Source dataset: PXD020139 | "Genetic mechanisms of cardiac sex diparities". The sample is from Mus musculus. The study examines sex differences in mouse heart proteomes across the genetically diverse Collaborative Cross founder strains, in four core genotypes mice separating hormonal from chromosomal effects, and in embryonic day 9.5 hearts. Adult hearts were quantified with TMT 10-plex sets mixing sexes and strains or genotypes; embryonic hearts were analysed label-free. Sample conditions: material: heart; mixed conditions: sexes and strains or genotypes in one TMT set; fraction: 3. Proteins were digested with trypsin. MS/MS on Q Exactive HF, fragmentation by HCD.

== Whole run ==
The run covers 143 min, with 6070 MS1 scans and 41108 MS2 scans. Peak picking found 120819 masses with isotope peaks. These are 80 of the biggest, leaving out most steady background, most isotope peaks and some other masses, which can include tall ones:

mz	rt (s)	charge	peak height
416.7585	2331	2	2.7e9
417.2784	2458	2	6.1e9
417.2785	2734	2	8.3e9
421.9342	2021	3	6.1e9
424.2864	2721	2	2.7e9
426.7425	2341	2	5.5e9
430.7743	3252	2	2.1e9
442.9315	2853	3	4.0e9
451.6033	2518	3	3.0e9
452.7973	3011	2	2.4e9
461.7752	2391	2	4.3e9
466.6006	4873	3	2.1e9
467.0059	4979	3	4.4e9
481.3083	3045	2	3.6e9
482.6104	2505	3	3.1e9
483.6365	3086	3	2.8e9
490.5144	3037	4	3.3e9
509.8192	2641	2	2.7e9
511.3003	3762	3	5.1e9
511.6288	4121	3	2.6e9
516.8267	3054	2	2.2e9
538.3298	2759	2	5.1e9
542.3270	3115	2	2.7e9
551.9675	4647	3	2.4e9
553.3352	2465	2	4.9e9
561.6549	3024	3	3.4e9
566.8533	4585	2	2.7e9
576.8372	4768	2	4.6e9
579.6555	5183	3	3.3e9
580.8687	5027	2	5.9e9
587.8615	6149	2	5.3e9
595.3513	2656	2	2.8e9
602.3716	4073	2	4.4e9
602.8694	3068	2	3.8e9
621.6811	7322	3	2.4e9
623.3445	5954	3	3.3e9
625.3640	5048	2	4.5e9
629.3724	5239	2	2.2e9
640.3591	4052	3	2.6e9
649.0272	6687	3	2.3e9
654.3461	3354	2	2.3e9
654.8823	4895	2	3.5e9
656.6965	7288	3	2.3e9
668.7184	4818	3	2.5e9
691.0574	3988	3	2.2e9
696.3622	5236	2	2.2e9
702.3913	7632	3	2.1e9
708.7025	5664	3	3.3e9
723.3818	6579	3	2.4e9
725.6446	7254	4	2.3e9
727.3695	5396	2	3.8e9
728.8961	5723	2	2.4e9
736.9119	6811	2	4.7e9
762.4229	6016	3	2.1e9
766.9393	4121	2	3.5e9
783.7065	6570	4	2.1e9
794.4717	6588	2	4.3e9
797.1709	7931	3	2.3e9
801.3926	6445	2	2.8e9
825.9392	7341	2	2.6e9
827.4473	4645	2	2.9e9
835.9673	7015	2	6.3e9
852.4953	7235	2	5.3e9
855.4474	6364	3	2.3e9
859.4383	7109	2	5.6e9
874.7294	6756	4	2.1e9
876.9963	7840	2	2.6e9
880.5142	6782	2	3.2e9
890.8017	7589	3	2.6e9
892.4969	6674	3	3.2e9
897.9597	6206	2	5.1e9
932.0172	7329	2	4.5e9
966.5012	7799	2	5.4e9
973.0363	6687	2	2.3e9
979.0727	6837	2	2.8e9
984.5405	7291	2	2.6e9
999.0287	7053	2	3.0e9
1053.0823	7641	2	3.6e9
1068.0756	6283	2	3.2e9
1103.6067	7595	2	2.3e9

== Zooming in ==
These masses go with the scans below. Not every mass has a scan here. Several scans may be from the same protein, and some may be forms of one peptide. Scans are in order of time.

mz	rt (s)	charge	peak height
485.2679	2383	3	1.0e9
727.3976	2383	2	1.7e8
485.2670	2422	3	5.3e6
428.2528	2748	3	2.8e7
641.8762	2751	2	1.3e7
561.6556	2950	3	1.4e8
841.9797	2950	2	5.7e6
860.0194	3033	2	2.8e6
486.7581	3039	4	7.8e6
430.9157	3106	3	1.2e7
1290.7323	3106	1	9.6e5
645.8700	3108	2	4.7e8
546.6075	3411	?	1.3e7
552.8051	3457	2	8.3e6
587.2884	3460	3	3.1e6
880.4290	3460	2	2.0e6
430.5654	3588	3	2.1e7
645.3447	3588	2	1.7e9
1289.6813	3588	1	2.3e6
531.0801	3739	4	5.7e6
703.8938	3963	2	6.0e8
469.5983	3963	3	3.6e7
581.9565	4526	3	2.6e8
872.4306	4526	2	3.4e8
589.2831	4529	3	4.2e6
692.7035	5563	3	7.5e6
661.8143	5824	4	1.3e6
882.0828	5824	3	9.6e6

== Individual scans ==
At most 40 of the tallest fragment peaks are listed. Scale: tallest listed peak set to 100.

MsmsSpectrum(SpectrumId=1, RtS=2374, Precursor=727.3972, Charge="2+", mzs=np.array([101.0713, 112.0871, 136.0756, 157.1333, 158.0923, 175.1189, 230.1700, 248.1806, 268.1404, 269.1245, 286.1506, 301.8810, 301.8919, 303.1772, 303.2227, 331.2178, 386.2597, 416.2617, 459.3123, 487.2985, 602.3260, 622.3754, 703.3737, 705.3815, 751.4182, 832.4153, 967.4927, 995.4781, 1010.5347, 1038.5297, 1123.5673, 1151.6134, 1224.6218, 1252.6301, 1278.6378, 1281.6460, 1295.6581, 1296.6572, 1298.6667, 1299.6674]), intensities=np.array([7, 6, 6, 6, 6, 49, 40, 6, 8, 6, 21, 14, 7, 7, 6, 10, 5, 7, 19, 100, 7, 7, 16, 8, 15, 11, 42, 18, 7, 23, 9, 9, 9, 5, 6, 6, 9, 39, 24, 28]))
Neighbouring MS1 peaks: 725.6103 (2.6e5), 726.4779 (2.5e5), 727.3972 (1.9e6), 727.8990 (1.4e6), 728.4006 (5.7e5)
Candidate peptides:
1. TK(tmt)YETDAIQR (confident)
What each peak is: 101.0713 (imm Q), 112.0871 (imm R-NH3), 136.0756 (imm Y), 158.0923 (y1-NH3), 175.1189 (y1), 230.1700 (intact tag), 286.1506 (y2-NH3), 303.1772 (y2), 416.2617 (y3), 459.3123 (b2), 487.2985 (y4), 602.3260 (y5), 622.3754 (b3), 703.3737 (y6), 751.4182 (b4), 832.4153 (y7), 967.4927 (b6), 995.4781 (y8), 1010.5347 (a7), 1038.5297 (b7), 1151.6134 (b8)

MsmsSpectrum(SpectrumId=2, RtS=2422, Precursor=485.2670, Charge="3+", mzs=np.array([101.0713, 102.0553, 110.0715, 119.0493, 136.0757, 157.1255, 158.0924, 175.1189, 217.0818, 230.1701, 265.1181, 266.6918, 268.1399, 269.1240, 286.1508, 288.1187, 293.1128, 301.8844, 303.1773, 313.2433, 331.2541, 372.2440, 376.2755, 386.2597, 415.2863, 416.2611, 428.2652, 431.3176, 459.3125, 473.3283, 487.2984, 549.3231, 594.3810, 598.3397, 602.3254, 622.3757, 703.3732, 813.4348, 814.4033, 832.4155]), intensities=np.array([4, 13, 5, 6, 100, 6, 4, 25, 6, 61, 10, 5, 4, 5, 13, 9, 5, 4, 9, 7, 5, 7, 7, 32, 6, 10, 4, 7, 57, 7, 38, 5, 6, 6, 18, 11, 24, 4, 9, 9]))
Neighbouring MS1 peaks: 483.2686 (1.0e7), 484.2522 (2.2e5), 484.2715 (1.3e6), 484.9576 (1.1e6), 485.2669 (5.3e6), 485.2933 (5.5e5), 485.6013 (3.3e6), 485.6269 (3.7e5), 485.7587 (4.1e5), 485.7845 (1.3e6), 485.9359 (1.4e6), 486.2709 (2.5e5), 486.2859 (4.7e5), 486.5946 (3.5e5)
Same neutral mass as scan 1, at another charge. Shared peaks include that scan's b3, y1, y2, y3, y4, y5, y6 and y7.
Candidate peptides:
1. TK(tmt)YETDAIQR (confident)
What each peak is: 101.0713 (imm Q), 102.0553 (imm E), 136.0757 (imm Y), 158.0924 (y1-NH3), 175.1189 (y1), 217.0818 (int TD), 230.1701 (intact tag), 265.1181 (int YE-CO), 286.1508 (y2-NH3), 288.1187 (int TDA), 293.1128 (int YE), 303.1773 (y2), 416.2611 (y3), 431.3176 (a2), 459.3125 (b2), 487.2984 (y4), 594.3810 (a3), 602.3254 (y5), 622.3757 (b3), 703.3732 (y6), 814.4033 (y7-H2O), 832.4155 (y7)

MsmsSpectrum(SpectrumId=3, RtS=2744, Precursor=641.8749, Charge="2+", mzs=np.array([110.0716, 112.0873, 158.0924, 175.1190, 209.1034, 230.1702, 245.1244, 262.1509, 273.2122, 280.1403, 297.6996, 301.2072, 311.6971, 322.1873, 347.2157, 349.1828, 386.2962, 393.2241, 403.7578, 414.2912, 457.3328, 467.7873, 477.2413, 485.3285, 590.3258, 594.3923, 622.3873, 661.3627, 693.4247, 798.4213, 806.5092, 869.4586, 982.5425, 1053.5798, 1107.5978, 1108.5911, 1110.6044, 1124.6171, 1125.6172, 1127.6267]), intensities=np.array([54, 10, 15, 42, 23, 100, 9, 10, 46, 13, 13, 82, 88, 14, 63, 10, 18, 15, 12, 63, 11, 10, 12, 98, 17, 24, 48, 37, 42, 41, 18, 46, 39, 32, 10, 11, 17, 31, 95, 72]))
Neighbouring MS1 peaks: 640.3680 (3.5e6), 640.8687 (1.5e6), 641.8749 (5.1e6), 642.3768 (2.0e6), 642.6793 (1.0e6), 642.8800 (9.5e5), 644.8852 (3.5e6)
Candidate peptides:
1. (tmt)-ALAHALQSSR (confident)
What each peak is: 110.0716 (imm H), 112.0873 (imm R-NH3), 158.0924 (y1-NH3), 175.1190 (y1), 209.1034 (int AH), 230.1702 (intact tag), 245.1244 (y2-NH3), 262.1509 (y2), 273.2122 (a1), 280.1403 (int AHA), 301.2072 (b1), 322.1873 (int LAH), 347.2157 (b5++), 349.1828 (y3), 386.2962 (a2), 393.2241 (int LAHA), 403.7578 (b6++), 414.2912 (b2), 457.3328 (a3), 467.7873 (b7++), 477.2413 (y4), 485.3285 (b3), 590.3258 (y5), 594.3923 (a4), 622.3873 (b4), 661.3627 (y6), 693.4247 (b5), 798.4213 (y7), 806.5092 (b6), 869.4586 (y8), 982.5425 (y9)

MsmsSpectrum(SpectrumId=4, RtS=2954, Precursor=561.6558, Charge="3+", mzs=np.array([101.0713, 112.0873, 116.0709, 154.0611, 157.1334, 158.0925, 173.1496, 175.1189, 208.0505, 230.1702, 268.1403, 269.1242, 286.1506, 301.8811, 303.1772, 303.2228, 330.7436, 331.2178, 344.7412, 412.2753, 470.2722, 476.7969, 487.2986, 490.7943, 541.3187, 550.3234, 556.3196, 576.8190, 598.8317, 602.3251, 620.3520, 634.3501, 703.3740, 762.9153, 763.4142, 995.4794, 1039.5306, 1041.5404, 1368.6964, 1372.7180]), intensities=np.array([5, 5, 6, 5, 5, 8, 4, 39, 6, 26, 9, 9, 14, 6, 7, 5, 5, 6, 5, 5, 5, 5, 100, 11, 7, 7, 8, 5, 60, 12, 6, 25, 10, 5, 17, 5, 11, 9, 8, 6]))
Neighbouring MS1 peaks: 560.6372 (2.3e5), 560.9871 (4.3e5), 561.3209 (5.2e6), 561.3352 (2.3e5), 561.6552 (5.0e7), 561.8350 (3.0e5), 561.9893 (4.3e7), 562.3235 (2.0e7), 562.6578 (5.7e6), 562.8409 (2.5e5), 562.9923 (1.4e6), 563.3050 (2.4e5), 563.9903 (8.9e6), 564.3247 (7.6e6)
Relative to scan 1, this peptide measures about 229.17 Da heavier. The peaks in common include that scan's y1, y2, y4, y5, y6 and y8.
Candidate peptides:
1. (tmt)-TK(tmt)YETDAIQR (confident)
What each peak is: 101.0713 (imm Q), 112.0873 (imm R-NH3), 158.0925 (y1-NH3), 175.1189 (y1), 230.1702 (intact tag), 286.1506 (y2-NH3), 303.1772 (y2), 303.2228 (a1), 331.2178 (b1), 344.7412 (b2++), 470.2722 (y4-NH3), 487.2986 (y4), 490.7943 (b4++), 541.3187 (b5++), 598.8317 (b6++), 602.3251 (y5), 634.3501 (b7++), 703.3740 (y6), 995.4794 (y8)

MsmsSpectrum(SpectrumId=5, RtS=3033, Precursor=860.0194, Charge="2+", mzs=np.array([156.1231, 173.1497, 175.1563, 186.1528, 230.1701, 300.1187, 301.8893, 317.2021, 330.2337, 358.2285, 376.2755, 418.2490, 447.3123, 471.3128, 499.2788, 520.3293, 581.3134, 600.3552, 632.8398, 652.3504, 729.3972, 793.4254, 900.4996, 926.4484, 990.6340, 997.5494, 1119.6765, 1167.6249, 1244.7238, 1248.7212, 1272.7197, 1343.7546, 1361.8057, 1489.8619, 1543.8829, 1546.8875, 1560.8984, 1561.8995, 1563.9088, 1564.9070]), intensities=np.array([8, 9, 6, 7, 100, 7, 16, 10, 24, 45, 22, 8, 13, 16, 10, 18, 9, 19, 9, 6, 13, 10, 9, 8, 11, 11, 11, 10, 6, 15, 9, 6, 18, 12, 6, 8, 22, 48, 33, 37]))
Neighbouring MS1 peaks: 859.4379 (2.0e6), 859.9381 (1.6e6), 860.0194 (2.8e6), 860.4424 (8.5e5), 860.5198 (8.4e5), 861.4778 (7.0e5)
Candidate peptides:
1. (tmt)-QLEEEGK(tmt)AK(tmt) (confident)
What each peak is: 230.1701 (intact tag), 330.2337 (a1), 358.2285 (b1), 376.2755 (y1), 447.3123 (y2), 471.3128 (b2), 600.3552 (b3), 729.3972 (b4), 990.6340 (y5), 1119.6765 (y6), 1244.7238 (a7), 1248.7212 (y7), 1272.7197 (b7), 1343.7546 (b8), 1361.8057 (y8)

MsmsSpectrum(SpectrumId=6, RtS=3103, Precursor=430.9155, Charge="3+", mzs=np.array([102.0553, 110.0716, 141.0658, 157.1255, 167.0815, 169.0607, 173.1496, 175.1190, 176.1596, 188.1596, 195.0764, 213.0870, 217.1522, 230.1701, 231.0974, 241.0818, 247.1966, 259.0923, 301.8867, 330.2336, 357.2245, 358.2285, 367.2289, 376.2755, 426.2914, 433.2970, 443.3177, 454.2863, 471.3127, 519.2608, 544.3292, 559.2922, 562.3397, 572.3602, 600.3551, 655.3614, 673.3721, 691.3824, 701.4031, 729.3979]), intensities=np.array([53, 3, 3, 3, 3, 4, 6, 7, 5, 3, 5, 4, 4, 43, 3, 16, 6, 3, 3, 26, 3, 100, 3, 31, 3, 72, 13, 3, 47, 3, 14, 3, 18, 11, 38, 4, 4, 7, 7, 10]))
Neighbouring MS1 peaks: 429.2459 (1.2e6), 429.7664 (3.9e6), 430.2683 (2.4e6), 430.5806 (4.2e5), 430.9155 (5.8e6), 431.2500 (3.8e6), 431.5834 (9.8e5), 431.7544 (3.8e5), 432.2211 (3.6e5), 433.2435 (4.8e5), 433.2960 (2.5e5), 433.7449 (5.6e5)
Compared with scan 5, this peptide measures about 428.30 Da lighter. Shared peaks include scan 5's b1, b2, b3, b4 and y1. Shifted by that mass: scan 5's y5 to 562.3397 (y3 here), y6 to 691.3824 (y4 here).
Candidate peptides:
1. (tmt)-QLEEEGK(tmt) (confident)
What each peak is: 102.0553 (imm E), 217.1522 (y2++), 230.1701 (intact tag), 231.0974 (int EE-CO), 241.0818 (int EE-H2O), 259.0923 (int EE), 330.2336 (a1), 358.2285 (b1), 376.2755 (y1), 433.2970 (y2), 443.3177 (a2), 454.2863 (b2-NH3), 471.3127 (b2), 544.3292 (y3-H2O), 562.3397 (y3), 572.3602 (a3), 600.3551 (b3), 673.3721 (y4-H2O), 691.3824 (y4), 701.4031 (a4), 729.3979 (b4)

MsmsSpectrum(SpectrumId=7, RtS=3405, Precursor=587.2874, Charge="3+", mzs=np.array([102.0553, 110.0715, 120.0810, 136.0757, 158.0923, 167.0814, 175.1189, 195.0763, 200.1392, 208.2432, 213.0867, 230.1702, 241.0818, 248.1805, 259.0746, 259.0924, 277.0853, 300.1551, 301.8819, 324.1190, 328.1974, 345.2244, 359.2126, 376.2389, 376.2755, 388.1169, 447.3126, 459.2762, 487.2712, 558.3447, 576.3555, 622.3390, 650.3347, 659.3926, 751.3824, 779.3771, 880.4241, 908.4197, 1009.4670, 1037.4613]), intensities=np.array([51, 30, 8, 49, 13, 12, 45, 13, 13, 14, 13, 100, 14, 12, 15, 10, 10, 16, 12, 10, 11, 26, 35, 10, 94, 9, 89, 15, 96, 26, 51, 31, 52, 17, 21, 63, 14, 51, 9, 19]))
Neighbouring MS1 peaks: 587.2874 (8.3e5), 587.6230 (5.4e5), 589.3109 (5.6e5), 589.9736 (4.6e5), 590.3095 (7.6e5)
Candidate peptides:
1. (tmt)-EQYEEEM(ox)EAK(tmt) (confident)
What each peak is: 102.0553 (imm E), 136.0757 (imm Y), 230.1702 (intact tag), 241.0818 (int EE-H2O), 259.0746 (int EM(ox)-H2O), 259.0924 (int EE), 277.0853 (int EM(ox)), 359.2126 (b1), 376.2755 (y1), 447.3126 (y2), 459.2762 (a2), 487.2712 (b2), 558.3447 (y3-H2O), 576.3555 (y3), 622.3390 (a3), 650.3347 (b3), 659.3926 (y4-CH4SO), 751.3824 (a4), 779.3771 (b4), 880.4241 (precursor++), 908.4197 (b5), 1009.4670 (a6), 1037.4613 (b6)

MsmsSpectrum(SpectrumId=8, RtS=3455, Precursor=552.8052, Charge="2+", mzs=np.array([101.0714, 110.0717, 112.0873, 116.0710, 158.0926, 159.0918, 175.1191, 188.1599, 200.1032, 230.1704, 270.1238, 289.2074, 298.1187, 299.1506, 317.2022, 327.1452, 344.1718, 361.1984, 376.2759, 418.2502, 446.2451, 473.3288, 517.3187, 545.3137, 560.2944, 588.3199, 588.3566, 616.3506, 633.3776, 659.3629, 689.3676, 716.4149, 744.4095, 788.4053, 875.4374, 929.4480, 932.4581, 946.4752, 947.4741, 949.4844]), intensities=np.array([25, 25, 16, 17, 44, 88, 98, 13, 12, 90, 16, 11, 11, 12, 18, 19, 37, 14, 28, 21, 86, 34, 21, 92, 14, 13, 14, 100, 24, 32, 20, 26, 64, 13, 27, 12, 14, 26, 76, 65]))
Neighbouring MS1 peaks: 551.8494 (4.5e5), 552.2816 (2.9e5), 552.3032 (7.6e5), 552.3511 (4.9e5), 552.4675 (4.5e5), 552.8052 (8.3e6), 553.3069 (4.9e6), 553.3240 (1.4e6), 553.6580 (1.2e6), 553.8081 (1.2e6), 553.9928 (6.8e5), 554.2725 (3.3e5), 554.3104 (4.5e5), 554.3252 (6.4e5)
Candidate peptides:
1. (tmt)-SEVAQWR (confident)
What each peak is: 101.0714 (imm Q), 112.0873 (imm R-NH3), 158.0926 (y1-NH3), 159.0918 (imm W), 175.1191 (y1), 200.1032 (int AQ), 230.1704 (intact tag), 289.2074 (a1), 317.2022 (b1), 344.1718 (y2-NH3), 361.1984 (y2), 418.2502 (a2), 446.2451 (b2), 517.3187 (a3), 545.3137 (b3), 560.2944 (y4), 588.3566 (a4), 616.3506 (b4), 659.3629 (y5), 716.4149 (a5), 744.4095 (b5), 788.4053 (y6)

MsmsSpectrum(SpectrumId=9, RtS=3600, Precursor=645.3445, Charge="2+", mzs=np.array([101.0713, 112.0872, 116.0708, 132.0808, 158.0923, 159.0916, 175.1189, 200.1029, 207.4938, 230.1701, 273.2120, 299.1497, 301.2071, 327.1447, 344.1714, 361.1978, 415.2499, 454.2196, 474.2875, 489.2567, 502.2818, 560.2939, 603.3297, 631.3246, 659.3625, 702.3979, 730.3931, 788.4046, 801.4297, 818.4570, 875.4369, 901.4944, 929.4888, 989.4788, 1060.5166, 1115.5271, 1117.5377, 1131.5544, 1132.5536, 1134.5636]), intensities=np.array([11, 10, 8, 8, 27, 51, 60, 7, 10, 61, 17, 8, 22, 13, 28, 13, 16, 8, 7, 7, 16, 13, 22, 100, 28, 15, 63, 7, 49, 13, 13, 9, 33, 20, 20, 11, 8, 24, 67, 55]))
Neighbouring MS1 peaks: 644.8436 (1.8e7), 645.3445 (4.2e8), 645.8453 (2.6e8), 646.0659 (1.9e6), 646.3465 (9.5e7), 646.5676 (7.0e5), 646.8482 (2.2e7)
Relative to scan 8, the neutral mass is about 185.08 Da heavier. The peaks in common include that scan's y1, y2, y4, y5 and y6. Moved by the same mass: scan 8's b1 to 502.2818 (b3 here), b2 to 631.3246 (b4 here), b3 to 730.3931 (b5 here), b4 to 801.4297 (b6 here), b5 to 929.4888 (b7 here).
Candidate peptides:
1. (tmt)-ANSEVAQWR (confident)
What each peak is: 101.0713 (imm Q), 112.0872 (imm R-NH3), 158.0923 (y1-NH3), 159.0916 (imm W), 175.1189 (y1), 200.1029 (int AQ), 230.1701 (intact tag), 273.2120 (a1), 301.2071 (b1), 344.1714 (y2-NH3), 361.1978 (y2), 415.2499 (b2), 474.2875 (a3), 489.2567 (y3), 502.2818 (b3), 560.2939 (y4), 603.3297 (a4), 631.3246 (b4), 659.3625 (y5), 702.3979 (a5), 730.3931 (b5), 788.4046 (y6), 801.4297 (b6), 875.4369 (y7), 901.4944 (a7), 929.4888 (b7), 989.4788 (y8)

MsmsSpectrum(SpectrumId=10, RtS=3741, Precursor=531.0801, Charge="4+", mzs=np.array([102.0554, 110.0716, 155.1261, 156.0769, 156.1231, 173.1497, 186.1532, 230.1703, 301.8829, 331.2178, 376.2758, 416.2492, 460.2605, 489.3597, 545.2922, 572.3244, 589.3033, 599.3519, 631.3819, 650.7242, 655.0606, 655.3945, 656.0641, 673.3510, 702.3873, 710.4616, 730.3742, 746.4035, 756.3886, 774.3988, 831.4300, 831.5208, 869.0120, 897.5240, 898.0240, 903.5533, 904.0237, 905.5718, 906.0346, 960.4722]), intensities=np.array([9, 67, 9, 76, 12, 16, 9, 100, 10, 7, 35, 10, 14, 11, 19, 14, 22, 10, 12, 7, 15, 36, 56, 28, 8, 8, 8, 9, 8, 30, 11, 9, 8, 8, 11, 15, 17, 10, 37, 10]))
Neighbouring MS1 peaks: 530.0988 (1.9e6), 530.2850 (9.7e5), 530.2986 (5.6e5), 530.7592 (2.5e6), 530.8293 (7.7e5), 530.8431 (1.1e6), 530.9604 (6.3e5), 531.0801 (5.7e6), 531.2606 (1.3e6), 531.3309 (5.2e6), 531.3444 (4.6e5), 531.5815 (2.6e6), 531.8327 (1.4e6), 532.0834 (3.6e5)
Candidate peptides:
1. (tmt)-TEELEEAK(tmt)K(tmt)K(tmt) (confident)
What each peak is: 102.0554 (imm E), 230.1703 (intact tag), 331.2178 (b1), 376.2758 (y1), 460.2605 (b2), 589.3033 (b3), 702.3873 (b4), 710.4616 (y6++), 831.4300 (b5), 831.5208 (y8++), 960.4722 (b6)

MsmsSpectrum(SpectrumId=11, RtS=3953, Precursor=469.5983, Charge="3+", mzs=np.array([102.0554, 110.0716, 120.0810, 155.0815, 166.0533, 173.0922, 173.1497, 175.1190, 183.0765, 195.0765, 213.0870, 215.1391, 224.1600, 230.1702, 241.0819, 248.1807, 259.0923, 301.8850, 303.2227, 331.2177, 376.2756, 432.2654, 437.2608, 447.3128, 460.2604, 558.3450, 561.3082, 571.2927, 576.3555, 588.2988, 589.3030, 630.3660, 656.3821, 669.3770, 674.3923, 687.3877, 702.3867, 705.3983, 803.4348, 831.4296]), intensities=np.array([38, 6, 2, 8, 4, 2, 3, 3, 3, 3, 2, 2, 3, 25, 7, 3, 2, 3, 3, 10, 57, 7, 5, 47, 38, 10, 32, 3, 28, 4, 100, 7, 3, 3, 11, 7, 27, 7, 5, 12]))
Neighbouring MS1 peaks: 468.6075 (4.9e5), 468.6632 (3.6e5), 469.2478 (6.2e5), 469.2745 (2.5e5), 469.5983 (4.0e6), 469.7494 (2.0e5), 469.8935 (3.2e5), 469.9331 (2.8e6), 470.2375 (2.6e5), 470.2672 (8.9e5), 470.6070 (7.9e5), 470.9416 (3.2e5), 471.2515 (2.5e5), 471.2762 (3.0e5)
Against scan 10, the neutral mass is about 714.52 Da lighter. Recurring here: that scan's b1, b2, b3, b4, b5 and y1.
Candidate peptides:
1. (tmt)-TEELEEAK(tmt) (confident)
What each peak is: 102.0554 (imm E), 224.1600 (y2++), 230.1702 (intact tag), 241.0819 (int EE-H2O), 259.0923 (int EE), 303.2227 (a1), 331.2177 (b1), 376.2756 (y1), 432.2654 (a2), 447.3128 (y2), 460.2604 (b2), 558.3450 (y3-H2O), 561.3082 (a3), 571.2927 (b3-H2O), 576.3555 (y3), 589.3030 (b3), 674.3923 (a4), 687.3877 (y4-H2O), 702.3867 (b4), 705.3983 (y4), 803.4348 (a5), 831.4296 (b5)

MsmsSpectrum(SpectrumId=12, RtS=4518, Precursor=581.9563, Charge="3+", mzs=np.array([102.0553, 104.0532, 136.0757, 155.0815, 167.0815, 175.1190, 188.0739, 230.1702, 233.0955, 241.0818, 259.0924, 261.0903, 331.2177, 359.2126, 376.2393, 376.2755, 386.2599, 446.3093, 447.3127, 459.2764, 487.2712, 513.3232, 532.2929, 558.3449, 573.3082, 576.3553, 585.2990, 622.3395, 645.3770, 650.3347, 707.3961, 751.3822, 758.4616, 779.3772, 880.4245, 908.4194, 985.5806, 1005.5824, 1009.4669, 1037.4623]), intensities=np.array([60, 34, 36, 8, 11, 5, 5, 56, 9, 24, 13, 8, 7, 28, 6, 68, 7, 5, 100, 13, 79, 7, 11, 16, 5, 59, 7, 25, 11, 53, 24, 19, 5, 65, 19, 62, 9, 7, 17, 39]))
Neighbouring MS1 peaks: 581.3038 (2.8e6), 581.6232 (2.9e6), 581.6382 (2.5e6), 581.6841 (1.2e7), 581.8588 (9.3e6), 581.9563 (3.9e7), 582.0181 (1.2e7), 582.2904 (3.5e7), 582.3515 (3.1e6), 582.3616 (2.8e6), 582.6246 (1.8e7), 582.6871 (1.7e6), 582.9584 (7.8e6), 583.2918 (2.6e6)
Relative to scan 7, this peptide measures about 15.99 Da lighter. Recurring here: that scan's b2, b3, b4, b5, b6, y1, y2 and y3.
Candidate peptides:
1. (tmt)-EQYEEEMEAK(tmt) (confident)
What each peak is: 102.0553 (imm E), 104.0532 (imm M), 136.0757 (imm Y), 230.1702 (intact tag), 233.0955 (int EM-CO), 241.0818 (int EE-H2O), 259.0924 (int EE), 261.0903 (int EM), 331.2177 (a1), 359.2126 (b1), 376.2755 (y1), 447.3127 (y2), 459.2764 (a2), 487.2712 (b2), 558.3449 (y3-H2O), 576.3553 (y3), 622.3395 (a3), 650.3347 (b3), 707.3961 (y4), 751.3822 (a4), 779.3772 (b4), 880.4245 (a5), 908.4194 (b5), 1009.4669 (a6), 1037.4623 (b6)
Looks chimeric with: (tmt)-SSGALLPK(tmt)PQMR (3+, m/z 581.68): 175.1190 (y1), 532.2929 (b4), 645.3770 (b5), 758.4616 (b6), 985.5806 (y6)

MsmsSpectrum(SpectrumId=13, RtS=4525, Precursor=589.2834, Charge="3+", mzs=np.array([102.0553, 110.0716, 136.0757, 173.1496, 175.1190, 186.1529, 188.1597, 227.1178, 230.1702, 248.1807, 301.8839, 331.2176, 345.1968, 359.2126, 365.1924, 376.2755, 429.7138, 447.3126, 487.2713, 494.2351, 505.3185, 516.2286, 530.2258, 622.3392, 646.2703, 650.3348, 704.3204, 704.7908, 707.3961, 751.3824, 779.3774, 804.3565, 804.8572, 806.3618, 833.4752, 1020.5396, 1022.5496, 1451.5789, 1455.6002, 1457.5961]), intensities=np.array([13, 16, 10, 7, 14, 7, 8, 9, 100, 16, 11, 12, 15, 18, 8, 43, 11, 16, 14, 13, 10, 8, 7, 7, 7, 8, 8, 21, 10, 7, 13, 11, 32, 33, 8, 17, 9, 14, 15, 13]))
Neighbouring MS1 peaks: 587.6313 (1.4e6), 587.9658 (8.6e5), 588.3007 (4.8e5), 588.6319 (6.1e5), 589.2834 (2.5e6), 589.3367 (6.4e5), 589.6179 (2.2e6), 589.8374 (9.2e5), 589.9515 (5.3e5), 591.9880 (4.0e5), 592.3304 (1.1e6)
Compared with scan 12, the neutral mass is about 21.98 Da heavier. Shared peaks include scan 12's b1, b2, b3, b4, y1, y2 and y4.
Candidate peptides:
1. (tmt)-EQYEEEMEAK(tmt) plus a sodium ion in place of a proton (+21.982 Da), site not determined (fairly confident)
What each peak is: 102.0553 (imm E), 136.0757 (imm Y), 230.1702 (intact tag), 331.2176 (a1), 345.1968 (y4-H2O++), 359.2126 (b1), 376.2755 (y1), 429.7138 (y5++), 447.3126 (y2), 487.2713 (b2), 494.2351 (y6++), 622.3392 (a3), 650.3348 (b3), 704.3204 (y9++), 707.3961 (y4), 751.3824 (a4), 779.3774 (b4)

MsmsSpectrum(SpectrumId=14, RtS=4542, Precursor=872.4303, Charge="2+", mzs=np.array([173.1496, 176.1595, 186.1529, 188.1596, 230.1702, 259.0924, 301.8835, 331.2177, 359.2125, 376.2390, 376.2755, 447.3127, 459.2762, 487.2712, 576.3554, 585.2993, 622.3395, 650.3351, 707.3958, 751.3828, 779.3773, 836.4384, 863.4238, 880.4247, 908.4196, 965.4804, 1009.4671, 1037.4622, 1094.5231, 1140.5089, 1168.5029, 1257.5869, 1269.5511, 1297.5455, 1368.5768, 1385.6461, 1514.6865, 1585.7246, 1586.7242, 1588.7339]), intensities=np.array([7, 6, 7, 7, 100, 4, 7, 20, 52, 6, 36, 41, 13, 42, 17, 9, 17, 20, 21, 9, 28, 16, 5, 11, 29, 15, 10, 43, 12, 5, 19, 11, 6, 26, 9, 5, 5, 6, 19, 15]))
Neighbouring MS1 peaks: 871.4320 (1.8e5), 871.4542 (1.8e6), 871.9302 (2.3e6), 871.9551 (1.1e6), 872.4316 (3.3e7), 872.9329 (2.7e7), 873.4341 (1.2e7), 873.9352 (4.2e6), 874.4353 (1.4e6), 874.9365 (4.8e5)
The same neutral mass as scan 12, in a different charge state and at about the same time. The peaks in common include scan 12's b3, b4, b5, b6, y1, y2, y3 and y4.
Candidate peptides:
1. (tmt)-EQYEEEMEAK(tmt) (confident)
What each peak is: 230.1702 (intact tag), 259.0924 (int EE), 331.2177 (a1), 359.2125 (b1), 376.2755 (y1), 447.3127 (y2), 459.2762 (a2), 487.2712 (b2), 576.3554 (y3), 622.3395 (a3), 650.3351 (b3), 707.3958 (y4), 751.3828 (a4), 779.3773 (b4), 836.4384 (y5), 863.4238 (precursor-H2O++), 880.4247 (a5), 908.4196 (b5), 965.4804 (y6), 1009.4671 (a6), 1037.4622 (b6), 1094.5231 (y7), 1140.5089 (a7), 1168.5029 (b7), 1257.5869 (y8), 1269.5511 (a8), 1297.5455 (b8), 1368.5768 (b9), 1385.6461 (y9)

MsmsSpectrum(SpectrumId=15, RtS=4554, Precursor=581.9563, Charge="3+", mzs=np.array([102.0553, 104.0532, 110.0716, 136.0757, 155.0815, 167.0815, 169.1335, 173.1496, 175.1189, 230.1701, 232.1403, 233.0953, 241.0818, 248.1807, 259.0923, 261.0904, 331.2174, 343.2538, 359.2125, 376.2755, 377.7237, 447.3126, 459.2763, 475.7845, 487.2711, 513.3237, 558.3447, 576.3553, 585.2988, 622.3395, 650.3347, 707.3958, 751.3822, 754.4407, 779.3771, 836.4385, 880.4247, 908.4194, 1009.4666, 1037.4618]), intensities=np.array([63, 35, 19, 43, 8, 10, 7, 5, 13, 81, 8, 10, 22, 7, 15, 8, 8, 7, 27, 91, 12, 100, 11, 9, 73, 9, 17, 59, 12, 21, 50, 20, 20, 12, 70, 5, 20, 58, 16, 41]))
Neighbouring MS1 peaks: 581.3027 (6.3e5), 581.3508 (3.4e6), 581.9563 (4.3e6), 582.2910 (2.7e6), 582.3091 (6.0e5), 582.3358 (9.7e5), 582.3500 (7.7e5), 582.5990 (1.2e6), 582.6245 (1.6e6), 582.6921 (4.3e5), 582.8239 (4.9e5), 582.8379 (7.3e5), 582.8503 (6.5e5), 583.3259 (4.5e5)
Same precursor as scan 12. The peaks in common include scan 12's b3, b4, b5, b6, y1, y2, y3 and y4.
Candidate peptides:
1. (tmt)-EQYEEEMEAK(tmt) (confident)
What each peak is: 102.0553 (imm E), 104.0532 (imm M), 136.0757 (imm Y), 230.1701 (intact tag), 233.0953 (int EM-CO), 241.0818 (int EE-H2O), 259.0923 (int EE), 261.0904 (int EM), 331.2174 (a1), 359.2125 (b1), 376.2755 (y1), 447.3126 (y2), 459.2763 (a2), 487.2711 (b2), 558.3447 (y3-H2O), 576.3553 (y3), 622.3395 (a3), 650.3347 (b3), 707.3958 (y4), 751.3822 (a4), 779.3771 (b4), 836.4385 (y5), 880.4247 (a5), 908.4194 (b5), 1009.4666 (a6), 1037.4618 (b6)

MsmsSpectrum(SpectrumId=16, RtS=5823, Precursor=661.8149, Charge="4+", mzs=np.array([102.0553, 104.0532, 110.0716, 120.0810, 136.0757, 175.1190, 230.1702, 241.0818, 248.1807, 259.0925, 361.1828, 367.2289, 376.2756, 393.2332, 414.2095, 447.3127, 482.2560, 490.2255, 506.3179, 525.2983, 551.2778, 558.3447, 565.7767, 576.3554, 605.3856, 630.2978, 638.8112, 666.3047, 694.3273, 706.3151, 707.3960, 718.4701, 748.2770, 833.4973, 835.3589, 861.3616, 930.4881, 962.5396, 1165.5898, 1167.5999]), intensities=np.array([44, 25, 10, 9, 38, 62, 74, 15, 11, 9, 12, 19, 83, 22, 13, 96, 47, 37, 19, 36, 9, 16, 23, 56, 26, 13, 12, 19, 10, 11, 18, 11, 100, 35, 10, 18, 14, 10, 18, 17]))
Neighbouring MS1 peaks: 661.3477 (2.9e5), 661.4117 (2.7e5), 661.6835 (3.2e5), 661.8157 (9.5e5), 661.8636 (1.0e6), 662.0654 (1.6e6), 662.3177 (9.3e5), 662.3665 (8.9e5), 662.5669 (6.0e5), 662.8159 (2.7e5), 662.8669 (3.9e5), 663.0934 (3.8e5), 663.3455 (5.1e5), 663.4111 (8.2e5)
Against scan 12, the neutral mass is about 900.38 Da heavier. Shared peaks include scan 12's y1, y2, y3 and y4.
Candidate peptides:
1. (tmt)-HDC(triox)DLLREQYEEEMEAK(tmt) (fairly confident)
What each peak is: 102.0553 (imm E), 104.0532 (imm M), 110.0716 (imm H), 136.0757 (imm Y), 230.1702 (intact tag), 241.0818 (int EE-H2O), 259.0925 (int EE), 367.2289 (b1), 376.2756 (y1), 414.2095 (int REQ), 447.3127 (y2), 482.2560 (b2), 558.3447 (y3-H2O), 565.7767 (b7++), 576.3554 (y3), 630.2978 (b8++), 694.3273 (b9++), 707.3960 (y4), 748.2770 (b4), 861.3616 (b5)

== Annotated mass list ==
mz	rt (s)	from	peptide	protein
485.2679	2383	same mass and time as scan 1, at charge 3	TK(tmt)YETDAIQR	Myh6 (or a close relative)
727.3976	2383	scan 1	TK(tmt)YETDAIQR	Myh6 (or a close relative)
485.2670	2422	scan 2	TK(tmt)YETDAIQR	Myh6 (or a close relative)
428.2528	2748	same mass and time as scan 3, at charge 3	(tmt)-ALAHALQSSR	Myh6 (or a close relative)
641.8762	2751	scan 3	(tmt)-ALAHALQSSR	Myh6 (or a close relative)
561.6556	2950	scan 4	(tmt)-TK(tmt)YETDAIQR	Myh6 (or a close relative)
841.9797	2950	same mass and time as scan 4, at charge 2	(tmt)-TK(tmt)YETDAIQR	Myh6 (or a close relative)
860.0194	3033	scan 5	(tmt)-QLEEEGK(tmt)AK(tmt)	Myh6
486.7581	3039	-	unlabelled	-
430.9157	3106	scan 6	(tmt)-QLEEEGK(tmt)	Myh6
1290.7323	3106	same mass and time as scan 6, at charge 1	(tmt)-QLEEEGK(tmt)	Myh6
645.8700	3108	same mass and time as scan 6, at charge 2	(tmt)-QLEEEGK(tmt)	Myh6
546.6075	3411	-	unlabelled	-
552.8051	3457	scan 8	(tmt)-SEVAQWR	Myh6 (or a close relative)
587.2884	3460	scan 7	(tmt)-EQYEEEM(ox)EAK(tmt)	Myh6
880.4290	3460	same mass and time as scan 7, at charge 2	(tmt)-EQYEEEM(ox)EAK(tmt)	Myh6
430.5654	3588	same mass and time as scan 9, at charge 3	(tmt)-ANSEVAQWR	Myh6 (or a close relative)
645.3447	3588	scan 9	(tmt)-ANSEVAQWR	Myh6 (or a close relative)
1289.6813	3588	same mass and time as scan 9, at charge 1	(tmt)-ANSEVAQWR	Myh6 (or a close relative)
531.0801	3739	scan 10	(tmt)-TEELEEAK(tmt)K(tmt)K(tmt)	Myh6 (or a close relative)
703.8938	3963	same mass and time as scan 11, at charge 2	(tmt)-TEELEEAK(tmt)	Myh6 (or a close relative)
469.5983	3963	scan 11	(tmt)-TEELEEAK(tmt)	Myh6 (or a close relative)
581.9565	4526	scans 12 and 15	(tmt)-EQYEEEMEAK(tmt)	Myh6
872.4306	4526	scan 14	(tmt)-EQYEEEMEAK(tmt)	Myh6
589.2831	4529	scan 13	(tmt)-EQYEEEMEAK(tmt) + a sodium ion in place of a proton (+21.982 Da) (site open)	Myh6
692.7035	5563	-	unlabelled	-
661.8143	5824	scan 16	(tmt)-HDC(triox)DLLREQYEEEMEAK(tmt)	Myh6
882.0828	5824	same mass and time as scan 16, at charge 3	(tmt)-HDC(triox)DLLREQYEEEMEAK(tmt)	Myh6

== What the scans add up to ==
- Scans 1, 2, 3, 4, 5, 6, 7, 8, 9, 10, 11, 12, 13, 14, 15 and 16: 10 peptides of Myosin-6 (Myh6, Q02566). These scans cover residues 1320-1328, 1330-1356 and 1366-1394 of its 1938 residues. 6 of the peptides could also come from a close relative.